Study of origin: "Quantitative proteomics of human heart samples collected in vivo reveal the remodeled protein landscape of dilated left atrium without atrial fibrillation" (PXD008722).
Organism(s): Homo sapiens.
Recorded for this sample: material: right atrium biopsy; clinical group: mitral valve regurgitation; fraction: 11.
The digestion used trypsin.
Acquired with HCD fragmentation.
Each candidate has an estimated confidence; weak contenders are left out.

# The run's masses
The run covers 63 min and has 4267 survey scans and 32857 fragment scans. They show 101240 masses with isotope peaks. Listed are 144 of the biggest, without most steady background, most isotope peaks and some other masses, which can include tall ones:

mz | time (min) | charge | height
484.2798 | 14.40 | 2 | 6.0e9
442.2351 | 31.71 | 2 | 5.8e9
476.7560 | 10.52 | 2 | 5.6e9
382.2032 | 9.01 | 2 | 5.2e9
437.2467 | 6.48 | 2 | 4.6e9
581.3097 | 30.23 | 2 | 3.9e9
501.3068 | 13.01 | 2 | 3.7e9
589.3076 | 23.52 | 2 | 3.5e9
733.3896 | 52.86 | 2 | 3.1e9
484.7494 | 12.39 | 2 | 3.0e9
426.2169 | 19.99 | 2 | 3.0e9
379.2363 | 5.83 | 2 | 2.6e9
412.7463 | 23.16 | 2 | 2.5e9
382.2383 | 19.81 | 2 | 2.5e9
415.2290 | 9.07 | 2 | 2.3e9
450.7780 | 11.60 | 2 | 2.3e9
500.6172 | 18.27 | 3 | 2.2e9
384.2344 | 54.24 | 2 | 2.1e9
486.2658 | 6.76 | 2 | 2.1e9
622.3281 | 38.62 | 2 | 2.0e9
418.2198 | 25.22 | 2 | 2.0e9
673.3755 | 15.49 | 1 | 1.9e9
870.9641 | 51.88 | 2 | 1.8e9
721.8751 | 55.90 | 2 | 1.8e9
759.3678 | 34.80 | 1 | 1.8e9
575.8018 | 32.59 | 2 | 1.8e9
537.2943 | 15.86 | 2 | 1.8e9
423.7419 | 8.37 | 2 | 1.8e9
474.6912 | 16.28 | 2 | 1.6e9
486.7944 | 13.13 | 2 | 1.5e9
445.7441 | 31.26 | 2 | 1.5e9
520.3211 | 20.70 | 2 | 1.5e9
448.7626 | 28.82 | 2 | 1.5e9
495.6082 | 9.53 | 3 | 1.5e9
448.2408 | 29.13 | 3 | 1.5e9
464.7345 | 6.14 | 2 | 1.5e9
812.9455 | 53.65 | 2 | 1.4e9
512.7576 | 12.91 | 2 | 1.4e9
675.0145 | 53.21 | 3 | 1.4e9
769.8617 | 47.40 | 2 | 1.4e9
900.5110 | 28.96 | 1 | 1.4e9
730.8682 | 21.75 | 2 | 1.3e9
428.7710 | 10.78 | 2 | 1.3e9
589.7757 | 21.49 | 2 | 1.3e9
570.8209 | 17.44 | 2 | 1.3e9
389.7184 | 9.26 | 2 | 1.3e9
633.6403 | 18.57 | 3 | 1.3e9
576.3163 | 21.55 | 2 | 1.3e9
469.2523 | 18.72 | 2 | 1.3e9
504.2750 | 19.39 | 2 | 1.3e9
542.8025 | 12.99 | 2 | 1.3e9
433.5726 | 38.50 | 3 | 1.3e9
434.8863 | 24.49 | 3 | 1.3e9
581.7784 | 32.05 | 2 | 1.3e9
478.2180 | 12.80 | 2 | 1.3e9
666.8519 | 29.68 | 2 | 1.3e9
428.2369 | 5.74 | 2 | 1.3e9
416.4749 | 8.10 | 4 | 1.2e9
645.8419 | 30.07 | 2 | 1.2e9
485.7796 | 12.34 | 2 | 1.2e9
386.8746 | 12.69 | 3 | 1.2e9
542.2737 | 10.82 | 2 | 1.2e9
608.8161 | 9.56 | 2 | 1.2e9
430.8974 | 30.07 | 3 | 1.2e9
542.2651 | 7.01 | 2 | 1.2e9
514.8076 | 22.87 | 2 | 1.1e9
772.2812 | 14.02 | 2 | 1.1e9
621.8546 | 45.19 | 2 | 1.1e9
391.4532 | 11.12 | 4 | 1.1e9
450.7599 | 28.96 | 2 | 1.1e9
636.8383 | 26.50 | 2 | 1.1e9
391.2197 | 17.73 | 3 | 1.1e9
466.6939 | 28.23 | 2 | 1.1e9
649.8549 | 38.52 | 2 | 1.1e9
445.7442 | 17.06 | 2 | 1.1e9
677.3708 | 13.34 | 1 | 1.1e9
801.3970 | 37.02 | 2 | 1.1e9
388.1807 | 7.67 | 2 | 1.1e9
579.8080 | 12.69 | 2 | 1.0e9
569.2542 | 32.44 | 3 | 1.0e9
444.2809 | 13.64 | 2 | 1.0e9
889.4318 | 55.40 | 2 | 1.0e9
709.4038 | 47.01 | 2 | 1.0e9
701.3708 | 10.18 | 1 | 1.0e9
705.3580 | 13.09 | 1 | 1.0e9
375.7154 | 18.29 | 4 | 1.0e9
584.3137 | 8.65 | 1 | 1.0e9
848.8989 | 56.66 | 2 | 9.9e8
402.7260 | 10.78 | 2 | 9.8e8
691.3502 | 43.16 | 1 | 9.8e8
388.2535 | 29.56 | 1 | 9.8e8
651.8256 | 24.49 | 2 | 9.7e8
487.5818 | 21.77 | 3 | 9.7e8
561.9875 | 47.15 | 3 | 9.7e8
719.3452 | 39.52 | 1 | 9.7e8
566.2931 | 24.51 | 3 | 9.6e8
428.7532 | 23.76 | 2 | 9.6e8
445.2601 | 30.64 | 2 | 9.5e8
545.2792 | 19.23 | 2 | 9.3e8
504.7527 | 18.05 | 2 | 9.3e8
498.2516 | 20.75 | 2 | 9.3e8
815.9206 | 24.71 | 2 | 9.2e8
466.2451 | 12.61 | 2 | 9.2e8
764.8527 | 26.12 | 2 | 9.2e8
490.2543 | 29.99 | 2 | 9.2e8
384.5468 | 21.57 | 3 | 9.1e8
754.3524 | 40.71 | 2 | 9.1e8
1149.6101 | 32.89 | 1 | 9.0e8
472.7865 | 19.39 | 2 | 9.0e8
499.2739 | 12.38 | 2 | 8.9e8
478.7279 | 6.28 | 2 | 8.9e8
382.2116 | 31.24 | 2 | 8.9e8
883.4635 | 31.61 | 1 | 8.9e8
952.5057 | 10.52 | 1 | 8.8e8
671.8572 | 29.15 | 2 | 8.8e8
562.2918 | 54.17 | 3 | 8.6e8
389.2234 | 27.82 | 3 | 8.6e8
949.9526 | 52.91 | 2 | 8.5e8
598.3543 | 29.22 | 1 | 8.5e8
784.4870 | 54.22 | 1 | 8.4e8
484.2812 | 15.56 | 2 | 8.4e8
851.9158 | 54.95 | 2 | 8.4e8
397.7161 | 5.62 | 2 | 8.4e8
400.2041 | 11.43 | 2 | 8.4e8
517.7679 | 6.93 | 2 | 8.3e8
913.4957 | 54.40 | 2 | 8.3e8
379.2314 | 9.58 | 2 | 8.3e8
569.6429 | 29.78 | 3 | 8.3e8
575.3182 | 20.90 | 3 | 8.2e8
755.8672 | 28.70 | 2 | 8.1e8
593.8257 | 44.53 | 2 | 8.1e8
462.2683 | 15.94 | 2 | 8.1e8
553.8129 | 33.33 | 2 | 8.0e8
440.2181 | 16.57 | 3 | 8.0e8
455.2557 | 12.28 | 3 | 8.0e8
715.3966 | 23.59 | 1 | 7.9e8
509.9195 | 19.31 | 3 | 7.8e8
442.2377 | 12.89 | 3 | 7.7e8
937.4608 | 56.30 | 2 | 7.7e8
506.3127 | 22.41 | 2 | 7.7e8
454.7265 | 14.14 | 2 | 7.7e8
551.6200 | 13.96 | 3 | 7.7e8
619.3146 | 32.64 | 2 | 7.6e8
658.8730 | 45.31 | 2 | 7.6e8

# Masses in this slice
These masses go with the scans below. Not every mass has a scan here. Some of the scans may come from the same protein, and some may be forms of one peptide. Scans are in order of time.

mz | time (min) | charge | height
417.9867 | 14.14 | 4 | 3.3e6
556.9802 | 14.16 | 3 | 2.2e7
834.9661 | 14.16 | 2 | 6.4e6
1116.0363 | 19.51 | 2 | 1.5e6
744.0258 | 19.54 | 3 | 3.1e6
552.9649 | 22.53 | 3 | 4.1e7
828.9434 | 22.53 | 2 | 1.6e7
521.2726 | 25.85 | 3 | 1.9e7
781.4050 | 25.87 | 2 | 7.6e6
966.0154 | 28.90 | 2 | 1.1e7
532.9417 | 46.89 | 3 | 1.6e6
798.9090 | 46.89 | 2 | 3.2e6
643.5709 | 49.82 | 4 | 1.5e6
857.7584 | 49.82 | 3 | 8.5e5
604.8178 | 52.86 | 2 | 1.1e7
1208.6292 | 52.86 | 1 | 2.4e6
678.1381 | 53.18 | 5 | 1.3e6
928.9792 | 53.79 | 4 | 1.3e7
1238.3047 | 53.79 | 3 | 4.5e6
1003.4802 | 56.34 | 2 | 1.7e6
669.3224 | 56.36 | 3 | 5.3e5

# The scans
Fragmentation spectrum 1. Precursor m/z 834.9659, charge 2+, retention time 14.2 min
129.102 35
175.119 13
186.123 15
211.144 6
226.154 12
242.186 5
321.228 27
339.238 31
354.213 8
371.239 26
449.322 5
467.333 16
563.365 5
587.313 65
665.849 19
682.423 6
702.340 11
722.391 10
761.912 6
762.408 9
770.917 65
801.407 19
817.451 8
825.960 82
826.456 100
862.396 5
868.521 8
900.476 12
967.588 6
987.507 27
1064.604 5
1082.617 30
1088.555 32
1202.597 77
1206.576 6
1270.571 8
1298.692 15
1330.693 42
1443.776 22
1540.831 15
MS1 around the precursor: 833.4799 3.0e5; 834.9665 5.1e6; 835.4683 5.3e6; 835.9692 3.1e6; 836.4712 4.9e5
Interpreted peaks:
175.119,y(1)+
211.144,internal PL
226.154,b(2)+
242.186,internal LK
321.228,b(3)-H2O+
339.238,b(3)+
354.213,y(3)-NH3+
371.239,y(3)+
449.322,b(4)-H2O+
467.333,b(4)+
563.365,b(5)-H2O+
587.313,y(5)+
665.849,y(12)++
682.423,b(6)+
702.340,y(6)+
722.391,y(13)++
761.912,y(14)-H2O++
762.408,y(14)-NH3++
770.917,y(14)++
801.407,y(7)+
825.960,precursor-H2O++
826.456,precursor-NH3++
868.521,b(8)+
900.476,y(8)+
967.588,b(9)+
987.507,y(9)+
1064.604,b(10)-H2O+
1082.617,b(10)+
1088.555,y(10)+
1202.597,y(11)+
1298.692,b(12)+
1330.693,y(12)+
1443.776,y(13)+
1540.831,y(14)+
Ranking: {"KPLKNTSVVDSEPVR": "confident"}
From: Nexilin (NEXN, Q0ZGT2)

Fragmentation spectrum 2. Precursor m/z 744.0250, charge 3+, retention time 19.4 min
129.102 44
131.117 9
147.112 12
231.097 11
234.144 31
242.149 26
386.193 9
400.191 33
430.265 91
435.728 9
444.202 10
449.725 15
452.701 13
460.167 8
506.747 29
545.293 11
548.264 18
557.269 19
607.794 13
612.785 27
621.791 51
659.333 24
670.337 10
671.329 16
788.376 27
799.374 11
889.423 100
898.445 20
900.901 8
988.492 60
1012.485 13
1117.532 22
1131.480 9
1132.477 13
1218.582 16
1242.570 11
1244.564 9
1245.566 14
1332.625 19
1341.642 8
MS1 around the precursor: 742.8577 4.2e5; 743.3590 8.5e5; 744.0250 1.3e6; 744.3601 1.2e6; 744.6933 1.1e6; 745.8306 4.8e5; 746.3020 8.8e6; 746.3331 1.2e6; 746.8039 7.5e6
Interpreted peaks:
129.102,y(1)-H2O+
147.112,y(1)+
231.097,internal TE
234.144,y(2)+
400.191,b(7)++
430.265,y(4)+
449.725,b(8)++
460.167,internal TEND
506.747,b(9)++
545.293,y(5)+
548.264,b(10)-H2O++
557.269,b(10)++
612.785,b(11)-H2O++
621.791,b(11)++
659.333,y(6)+
670.337,b(6)+
671.329,b(12)++
788.376,y(7)+
799.374,b(7)+
889.423,y(8)+
898.445,b(8)+
900.901,b(16)++
988.492,y(9)+
1012.485,b(9)+
1117.532,y(10)+
1218.582,y(11)+
1242.570,b(11)+
1332.625,y(12)+
1341.642,b(12)+
Ranking: {"KAVSM(ox)HEVNTEVTENDPVSK": "confident"}
From: Sodium/calcium exchanger 1 (SLC8A1, P32418)

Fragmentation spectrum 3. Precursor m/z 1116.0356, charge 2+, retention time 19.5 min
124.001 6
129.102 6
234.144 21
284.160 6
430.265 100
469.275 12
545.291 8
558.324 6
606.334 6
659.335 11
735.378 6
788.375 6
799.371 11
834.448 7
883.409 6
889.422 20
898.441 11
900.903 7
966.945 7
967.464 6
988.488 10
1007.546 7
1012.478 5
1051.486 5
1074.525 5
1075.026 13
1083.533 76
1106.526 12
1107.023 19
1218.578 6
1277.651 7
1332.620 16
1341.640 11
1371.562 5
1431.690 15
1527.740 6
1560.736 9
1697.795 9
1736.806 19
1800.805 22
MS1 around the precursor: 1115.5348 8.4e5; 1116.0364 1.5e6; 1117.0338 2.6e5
Interpreted peaks:
129.102,y(1)-H2O+
234.144,y(2)+
284.160,internal PVS
430.265,y(4)+
469.275,b(5)-CH4SO+
545.291,y(5)+
606.334,b(6)-CH4SO+
659.335,y(6)+
735.378,b(7)-CH4SO+
788.375,y(7)+
799.371,b(7)+
834.448,b(8)-CH4SO+
889.422,y(8)+
898.441,b(8)+
900.903,b(16)++
988.488,y(9)+
1012.478,b(9)+
1051.486,y(19)++
1083.533,precursor-CH4SO++
1106.526,precursor-H2O++
1107.023,precursor-NH3++
1218.578,y(11)+
1277.651,b(12)-CH4SO+
1332.620,y(12)+
1341.640,b(12)+
1431.690,y(13)+
1560.736,y(14)+
1697.795,y(15)+
1736.806,b(16)-CH4SO+
1800.805,b(16)+
Ranking: {"KAVSM(ox)HEVNTEVTENDPVSK selected as M+1": "confident"}
From: Sodium/calcium exchanger 1 (SLC8A1, P32418)

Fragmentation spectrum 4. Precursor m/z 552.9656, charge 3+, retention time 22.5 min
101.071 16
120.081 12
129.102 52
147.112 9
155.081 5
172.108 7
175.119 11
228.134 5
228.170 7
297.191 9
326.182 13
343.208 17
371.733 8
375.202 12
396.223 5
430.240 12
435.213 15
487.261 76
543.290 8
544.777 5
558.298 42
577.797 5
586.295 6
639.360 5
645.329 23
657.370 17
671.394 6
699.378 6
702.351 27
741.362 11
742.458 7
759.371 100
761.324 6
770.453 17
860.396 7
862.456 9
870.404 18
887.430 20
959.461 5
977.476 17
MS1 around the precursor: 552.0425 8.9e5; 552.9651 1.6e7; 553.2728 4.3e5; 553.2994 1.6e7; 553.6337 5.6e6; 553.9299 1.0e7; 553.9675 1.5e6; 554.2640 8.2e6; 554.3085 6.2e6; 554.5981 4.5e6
Interpreted peaks:
101.071,imm. Q
120.081,imm. F
155.081,internal GP
172.108,y(3)++
175.119,y(1)+
228.170,b(2)+
326.182,y(3)-NH3+
343.208,y(3)+
396.223,internal PGLQ
430.240,y(4)+
435.213,y(10)-H2O++
487.261,y(5)+
558.298,y(6)+
577.797,y(13)++
639.360,b(7)-H2O+
645.329,y(7)+
657.370,b(7)+
702.351,y(8)+
741.362,y(9)-H2O+
742.458,a(8)+
759.371,y(9)+
770.453,b(8)+
870.404,y(10)-NH3+
887.430,y(10)+
Ranking: {"VKAFGPGLQGGSAGSPAR": "confident"}
From: Filamin-A (FLNA, P21333)

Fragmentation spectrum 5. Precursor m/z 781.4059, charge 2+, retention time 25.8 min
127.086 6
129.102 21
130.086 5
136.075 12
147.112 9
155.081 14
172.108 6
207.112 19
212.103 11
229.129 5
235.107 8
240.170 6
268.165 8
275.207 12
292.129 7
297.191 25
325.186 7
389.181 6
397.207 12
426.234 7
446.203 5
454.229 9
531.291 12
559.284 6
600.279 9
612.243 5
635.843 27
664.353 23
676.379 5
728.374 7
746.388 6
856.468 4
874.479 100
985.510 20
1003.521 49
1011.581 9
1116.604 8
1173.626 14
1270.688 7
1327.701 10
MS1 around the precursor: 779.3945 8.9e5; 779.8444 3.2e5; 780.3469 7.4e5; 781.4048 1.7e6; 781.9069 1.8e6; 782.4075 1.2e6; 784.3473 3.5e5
Interpreted peaks:
127.086,internal GP-CO
129.102,y(1)-H2O+
130.086,y(1)-NH3+
136.075,imm. Y
147.112,y(1)+
155.081,internal GP
207.112,a(2)+
212.103,internal GPG
235.107,b(2)+
268.165,internal PGI
275.207,y(2)+
292.129,b(3)+
325.186,internal GPGI
389.181,b(4)+
397.207,internal PGIE
446.203,b(5)+
531.291,a(6)+
559.284,b(6)+
600.279,internal PTGNMV
635.843,y(12)++
664.353,y(13)++
676.379,y(6)+
856.468,y(8)-H2O+
874.479,y(8)+
985.510,y(9)-H2O+
1003.521,y(9)+
1116.604,y(10)+
1173.626,y(11)+
1270.688,y(12)+
1327.701,y(13)+
Ranking: {"AYGPGIEPTGNMVKK": "confident"}
From: Filamin-A (FLNA, P21333)

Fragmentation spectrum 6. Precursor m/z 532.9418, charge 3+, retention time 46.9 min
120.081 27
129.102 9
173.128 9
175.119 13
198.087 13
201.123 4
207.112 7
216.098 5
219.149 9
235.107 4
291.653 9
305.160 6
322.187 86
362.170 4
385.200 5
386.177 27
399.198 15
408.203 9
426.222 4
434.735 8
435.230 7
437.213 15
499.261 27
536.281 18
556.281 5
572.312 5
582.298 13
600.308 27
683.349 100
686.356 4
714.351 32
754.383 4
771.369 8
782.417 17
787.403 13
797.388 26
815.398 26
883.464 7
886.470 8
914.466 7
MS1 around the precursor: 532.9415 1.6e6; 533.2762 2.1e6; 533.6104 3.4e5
Interpreted peaks:
120.081,imm. F
173.128,internal TV-CO
175.119,y(1)+
198.087,internal TN-H2O
201.123,internal TV
216.098,internal TN
291.653,b(6)-H2O++
305.160,y(2)-NH3+
322.187,y(2)+
362.170,internal FVD
386.177,b(4)+
399.198,b(8)-H2O++
408.203,b(8)++
437.213,y(3)+
499.261,b(5)+
536.281,y(4)+
572.312,a(6)+
582.298,b(6)-H2O+
600.308,b(6)+
683.349,y(5)+
686.356,a(7)+
714.351,b(7)+
782.417,y(6)+
787.403,a(8)+
797.388,b(8)-H2O+
815.398,b(8)+
883.464,y(7)+
886.470,a(9)+
914.466,b(9)+
Ranking: {"RGGDLTNTVFVDFR": "confident"}
From: Sodium/calcium exchanger 1 (SLC8A1, P32418)

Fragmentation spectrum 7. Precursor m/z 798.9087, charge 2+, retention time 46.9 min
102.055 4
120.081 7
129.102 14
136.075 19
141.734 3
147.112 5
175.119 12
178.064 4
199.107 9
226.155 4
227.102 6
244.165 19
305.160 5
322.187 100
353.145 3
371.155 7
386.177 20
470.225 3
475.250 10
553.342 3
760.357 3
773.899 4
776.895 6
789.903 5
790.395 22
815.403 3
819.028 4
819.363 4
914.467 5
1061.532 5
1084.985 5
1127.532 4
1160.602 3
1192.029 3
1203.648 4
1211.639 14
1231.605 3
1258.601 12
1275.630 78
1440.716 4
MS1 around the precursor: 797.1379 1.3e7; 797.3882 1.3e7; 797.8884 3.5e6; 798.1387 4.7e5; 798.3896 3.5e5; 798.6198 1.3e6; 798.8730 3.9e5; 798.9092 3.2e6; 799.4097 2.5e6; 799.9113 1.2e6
Same neutral mass as scan 6, in a different charge state and at about the same time. Shared peaks include that scan's b(4)+, b(8)+, b(9)+, y(1)+ and y(2)+.
Interpreted peaks:
120.081,imm. F
175.119,y(1)+
305.160,y(2)-NH3+
322.187,y(2)+
386.177,b(4)+
789.903,precursor-H2O++
790.395,precursor-NH3++
815.403,b(8)+
914.467,b(9)+
1061.532,b(10)+
1160.602,b(11)+
1211.639,y(10)+
1258.601,b(12)-NH3+
1275.630,b(12)+
1440.716,y(13)+
Ranking: {"RGGDLTNTVFVDFR": "confident"}
From: Sodium/calcium exchanger 1 (SLC8A1, P32418)

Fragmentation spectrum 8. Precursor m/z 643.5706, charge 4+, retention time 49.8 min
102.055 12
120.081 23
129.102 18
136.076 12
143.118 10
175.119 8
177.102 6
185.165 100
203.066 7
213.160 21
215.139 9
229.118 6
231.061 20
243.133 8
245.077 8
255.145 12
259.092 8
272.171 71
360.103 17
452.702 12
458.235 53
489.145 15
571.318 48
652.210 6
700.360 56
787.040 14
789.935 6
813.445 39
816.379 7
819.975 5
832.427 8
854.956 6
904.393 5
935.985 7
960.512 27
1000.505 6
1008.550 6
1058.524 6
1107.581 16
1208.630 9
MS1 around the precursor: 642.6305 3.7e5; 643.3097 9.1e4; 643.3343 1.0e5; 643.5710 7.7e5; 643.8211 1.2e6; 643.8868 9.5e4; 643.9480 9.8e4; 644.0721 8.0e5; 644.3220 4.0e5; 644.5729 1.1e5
Interpreted peaks:
102.055,imm. E
120.081,imm. F
136.076,imm. Y
175.119,y(1)+
185.165,a(2)+
203.066,internal DD-CO
213.160,b(2)+
215.139,internal LE-CO
229.118,internal ID
231.061,internal DD
243.133,internal LE
245.077,internal DE
255.145,y(2)-NH3+
259.092,internal EE
272.171,y(2)+
360.103,internal DDE
458.235,y(4)+
489.145,internal DDEE
571.318,y(5)+
700.360,y(6)+
787.040,y(19)+++
789.935,y(13)++
813.445,y(7)+
935.985,y(15)++
960.512,y(8)+
1000.505,y(16)++
1107.581,y(9)+
1208.630,y(10)+
Ranking: {"VIDDEEYEKNKTFFLEIGEPR": "confident"}
From: Sodium/calcium exchanger 1 (SLC8A1, P32418)

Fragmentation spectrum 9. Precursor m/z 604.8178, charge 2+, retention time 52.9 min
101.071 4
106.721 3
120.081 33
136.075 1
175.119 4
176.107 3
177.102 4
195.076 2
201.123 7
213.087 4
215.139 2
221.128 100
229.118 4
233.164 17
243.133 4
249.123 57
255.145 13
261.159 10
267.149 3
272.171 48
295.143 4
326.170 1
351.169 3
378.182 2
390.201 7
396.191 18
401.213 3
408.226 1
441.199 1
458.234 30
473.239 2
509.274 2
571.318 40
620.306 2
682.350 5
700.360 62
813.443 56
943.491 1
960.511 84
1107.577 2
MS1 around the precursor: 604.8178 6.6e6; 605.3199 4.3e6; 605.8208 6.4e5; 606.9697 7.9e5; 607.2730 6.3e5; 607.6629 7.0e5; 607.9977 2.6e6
Compared with scan 8, the neutral mass is about 1362.63 Da lighter. Recurring here: that scan's y(1)+, y(2)+, y(4)+, y(5)+, y(6)+, y(7)+, y(8)+ and y(9)+.
Interpreted peaks:
120.081,imm. F
175.119,y(1)+
215.139,internal LE-CO
221.128,a(2)+
233.164,internal FL-CO
243.133,internal LE
249.123,b(2)+
255.145,y(2)-NH3+
261.159,internal FL
267.149,internal FF-CO
272.171,y(2)+
295.143,internal FF
378.182,b(3)-H2O+
390.201,internal FLE
396.191,b(3)+
401.213,y(3)+
408.226,internal FFL
458.234,y(4)+
509.274,b(4)+
571.318,y(5)+
620.306,b(5)-H2O+
682.350,y(6)-H2O+
700.360,y(6)+
813.443,y(7)+
943.491,y(8)-NH3+
960.511,y(8)+
1107.577,y(9)+
Ranking: {"TFFLEIGEPR": "confident"}
From: Sodium/calcium exchanger 1 (SLC8A1, P32418)

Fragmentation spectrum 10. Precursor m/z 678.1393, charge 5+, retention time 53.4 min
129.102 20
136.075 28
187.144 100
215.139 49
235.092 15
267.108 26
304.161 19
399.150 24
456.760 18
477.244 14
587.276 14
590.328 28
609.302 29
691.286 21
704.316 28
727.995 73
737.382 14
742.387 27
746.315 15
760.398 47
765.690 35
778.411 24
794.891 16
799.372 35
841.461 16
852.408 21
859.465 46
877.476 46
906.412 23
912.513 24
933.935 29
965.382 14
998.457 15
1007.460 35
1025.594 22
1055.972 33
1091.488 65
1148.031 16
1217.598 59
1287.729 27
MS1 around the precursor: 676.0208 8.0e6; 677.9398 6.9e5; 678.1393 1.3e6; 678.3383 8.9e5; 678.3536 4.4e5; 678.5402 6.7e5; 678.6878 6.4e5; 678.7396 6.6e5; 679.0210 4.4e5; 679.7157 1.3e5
Interpreted peaks:
136.075,imm. Y
187.144,internal IT-CO
215.139,internal IT
267.108,b(2)+
304.161,y(2)+
477.244,b(4)+
590.328,b(5)+
609.302,y(10)++
691.286,y(5)+
704.316,y(17)+++
727.995,y(18)+++
737.382,y(12)++
760.398,b(14)++
765.690,y(19)+++
778.411,b(7)+
794.891,y(13)++
799.372,y(20)+++
852.408,y(14)++
859.465,b(8)-H2O+
877.476,b(8)+
906.412,y(7)+
933.935,y(15)++
998.457,y(16)++
1007.460,y(8)+
1055.972,y(17)++
1091.488,y(18)++
1148.031,y(19)++
1217.598,y(10)+
Ranking: {"EHPILSTVITIADEYDDKQPLTSKEEEER selected as M+1": "confident"}
From: Sodium/calcium exchanger 1 (SLC8A1, P32418)

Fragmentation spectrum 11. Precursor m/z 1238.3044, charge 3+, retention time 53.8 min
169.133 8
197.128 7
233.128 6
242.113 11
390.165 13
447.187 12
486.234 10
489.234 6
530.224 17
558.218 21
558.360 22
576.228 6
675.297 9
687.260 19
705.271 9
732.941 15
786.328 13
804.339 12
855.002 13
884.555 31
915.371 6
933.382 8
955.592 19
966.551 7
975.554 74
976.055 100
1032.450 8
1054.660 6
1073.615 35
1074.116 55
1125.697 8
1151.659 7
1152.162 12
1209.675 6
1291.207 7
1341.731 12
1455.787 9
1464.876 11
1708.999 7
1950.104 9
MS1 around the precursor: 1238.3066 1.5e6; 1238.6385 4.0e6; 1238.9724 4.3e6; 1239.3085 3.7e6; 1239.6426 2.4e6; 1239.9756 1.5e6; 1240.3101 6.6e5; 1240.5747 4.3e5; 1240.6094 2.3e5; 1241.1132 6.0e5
Interpreted peaks:
169.133,internal VP-CO
197.128,internal VP
242.113,internal PGS
390.165,internal PYE
447.187,internal EGPY
486.234,internal PGSPF
489.234,internal PYEV
558.218,b(5)-H2O+
558.360,y(5)+
576.228,b(5)+
687.260,b(6)-H2O+
705.271,b(6)+
732.941,y(14)++
786.328,b(7)-H2O+
804.339,b(7)+
855.002,y(16)++
884.555,y(8)+
915.371,b(8)-H2O+
933.382,b(8)+
955.592,y(9)+
966.551,y(19)-H2O++
975.554,y(19)++
976.055,y(19)++ isotope
1032.450,b(9)+
1054.660,y(10)+
1073.615,y(21)++
1074.116,y(21)++ isotope
1125.697,y(11)+
1151.659,y(23)++
1152.162,y(23)++ isotope
1464.876,y(14)+
1708.999,y(16)+
1950.104,y(19)+
Ranking: {"EEGPYEVEVTYDGVPVPGSPFPLEAVAPTKPSKVK": "probable"}
From: Filamin-A (FLNA, P21333)

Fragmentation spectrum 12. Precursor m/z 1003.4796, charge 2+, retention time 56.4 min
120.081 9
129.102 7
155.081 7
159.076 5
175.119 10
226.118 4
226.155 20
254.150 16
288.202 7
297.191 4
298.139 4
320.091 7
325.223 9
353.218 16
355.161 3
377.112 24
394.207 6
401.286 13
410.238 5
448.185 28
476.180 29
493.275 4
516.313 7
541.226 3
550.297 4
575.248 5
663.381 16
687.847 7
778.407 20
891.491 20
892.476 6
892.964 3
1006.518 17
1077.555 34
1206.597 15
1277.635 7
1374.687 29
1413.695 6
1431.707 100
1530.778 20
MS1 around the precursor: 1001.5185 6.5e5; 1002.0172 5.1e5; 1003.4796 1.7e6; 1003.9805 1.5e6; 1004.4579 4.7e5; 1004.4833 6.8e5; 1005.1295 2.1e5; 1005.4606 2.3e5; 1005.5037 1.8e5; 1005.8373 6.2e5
Interpreted peaks:
120.081,imm. F
155.081,internal PG
175.119,y(1)+
226.118,internal APG
254.150,internal PGV
288.202,y(2)+
298.139,internal PAE
320.091,b(3)+
353.218,internal PGVV
355.161,internal GPAE
377.112,b(4)+
401.286,y(3)+
410.238,internal PGVVG
448.185,a(5)+
476.180,b(5)+
516.313,y(4)+
575.248,b(6)+
663.381,y(5)+
687.847,y(12)++
778.407,y(6)+
891.491,y(7)+
1006.518,y(8)+
1077.555,y(9)+
1206.597,y(10)+
1277.635,y(11)+
1374.687,y(12)+
1413.695,y(13)-H2O+
1431.707,y(13)+
1530.778,y(14)+
Ranking: {"C(triox)APGVVGPAEADIDFDIIR": "probable"}
From: Filamin-A (FLNA, P21333)

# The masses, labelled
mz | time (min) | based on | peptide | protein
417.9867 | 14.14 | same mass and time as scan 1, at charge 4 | KPLKNTSVVDSEPVR | NEXN
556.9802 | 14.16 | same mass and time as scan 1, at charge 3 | KPLKNTSVVDSEPVR | NEXN
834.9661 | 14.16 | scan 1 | KPLKNTSVVDSEPVR | NEXN
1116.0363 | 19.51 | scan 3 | KAVSM(ox)HEVNTEVTENDPVSK selected as M+1 | SLC8A1
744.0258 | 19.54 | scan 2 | KAVSM(ox)HEVNTEVTENDPVSK | SLC8A1
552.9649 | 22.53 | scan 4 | VKAFGPGLQGGSAGSPAR | FLNA
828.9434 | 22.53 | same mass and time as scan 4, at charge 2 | VKAFGPGLQGGSAGSPAR | FLNA
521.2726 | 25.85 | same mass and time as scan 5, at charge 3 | AYGPGIEPTGNMVKK | FLNA
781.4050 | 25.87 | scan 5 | AYGPGIEPTGNMVKK | FLNA
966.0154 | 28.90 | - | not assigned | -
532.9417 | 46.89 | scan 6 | RGGDLTNTVFVDFR | SLC8A1
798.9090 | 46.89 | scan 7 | RGGDLTNTVFVDFR | SLC8A1
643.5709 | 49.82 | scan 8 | VIDDEEYEKNKTFFLEIGEPR | SLC8A1
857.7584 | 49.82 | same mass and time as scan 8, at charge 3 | VIDDEEYEKNKTFFLEIGEPR | SLC8A1
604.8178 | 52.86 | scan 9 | TFFLEIGEPR | SLC8A1
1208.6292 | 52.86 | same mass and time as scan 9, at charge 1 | TFFLEIGEPR | SLC8A1
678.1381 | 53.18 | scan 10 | EHPILSTVITIADEYDDKQPLTSKEEEER selected as M+1 | SLC8A1
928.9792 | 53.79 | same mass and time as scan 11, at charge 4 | EEGPYEVEVTYDGVPVPGSPFPLEAVAPTKPSKVK | FLNA
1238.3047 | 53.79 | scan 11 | EEGPYEVEVTYDGVPVPGSPFPLEAVAPTKPSKVK | FLNA
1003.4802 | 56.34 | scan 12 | C(triox)APGVVGPAEADIDFDIIR | FLNA
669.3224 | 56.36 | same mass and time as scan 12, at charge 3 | C(triox)APGVVGPAEADIDFDIIR | FLNA

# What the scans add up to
- Scans 2, 3, 6, 7, 8, 9 and 10: 5 peptides of Sodium/calcium exchanger 1 (SLC8A1, P32418). These scans cover residues 389-408, 432-445, 610-630 and 668-696 of its 973 residues.
- Scans 4, 5, 11 and 12: 4 peptides of Filamin-A (FLNA, P21333). These scans cover residues 286-300, 810-828 and 1037-1087 of its 2647 residues.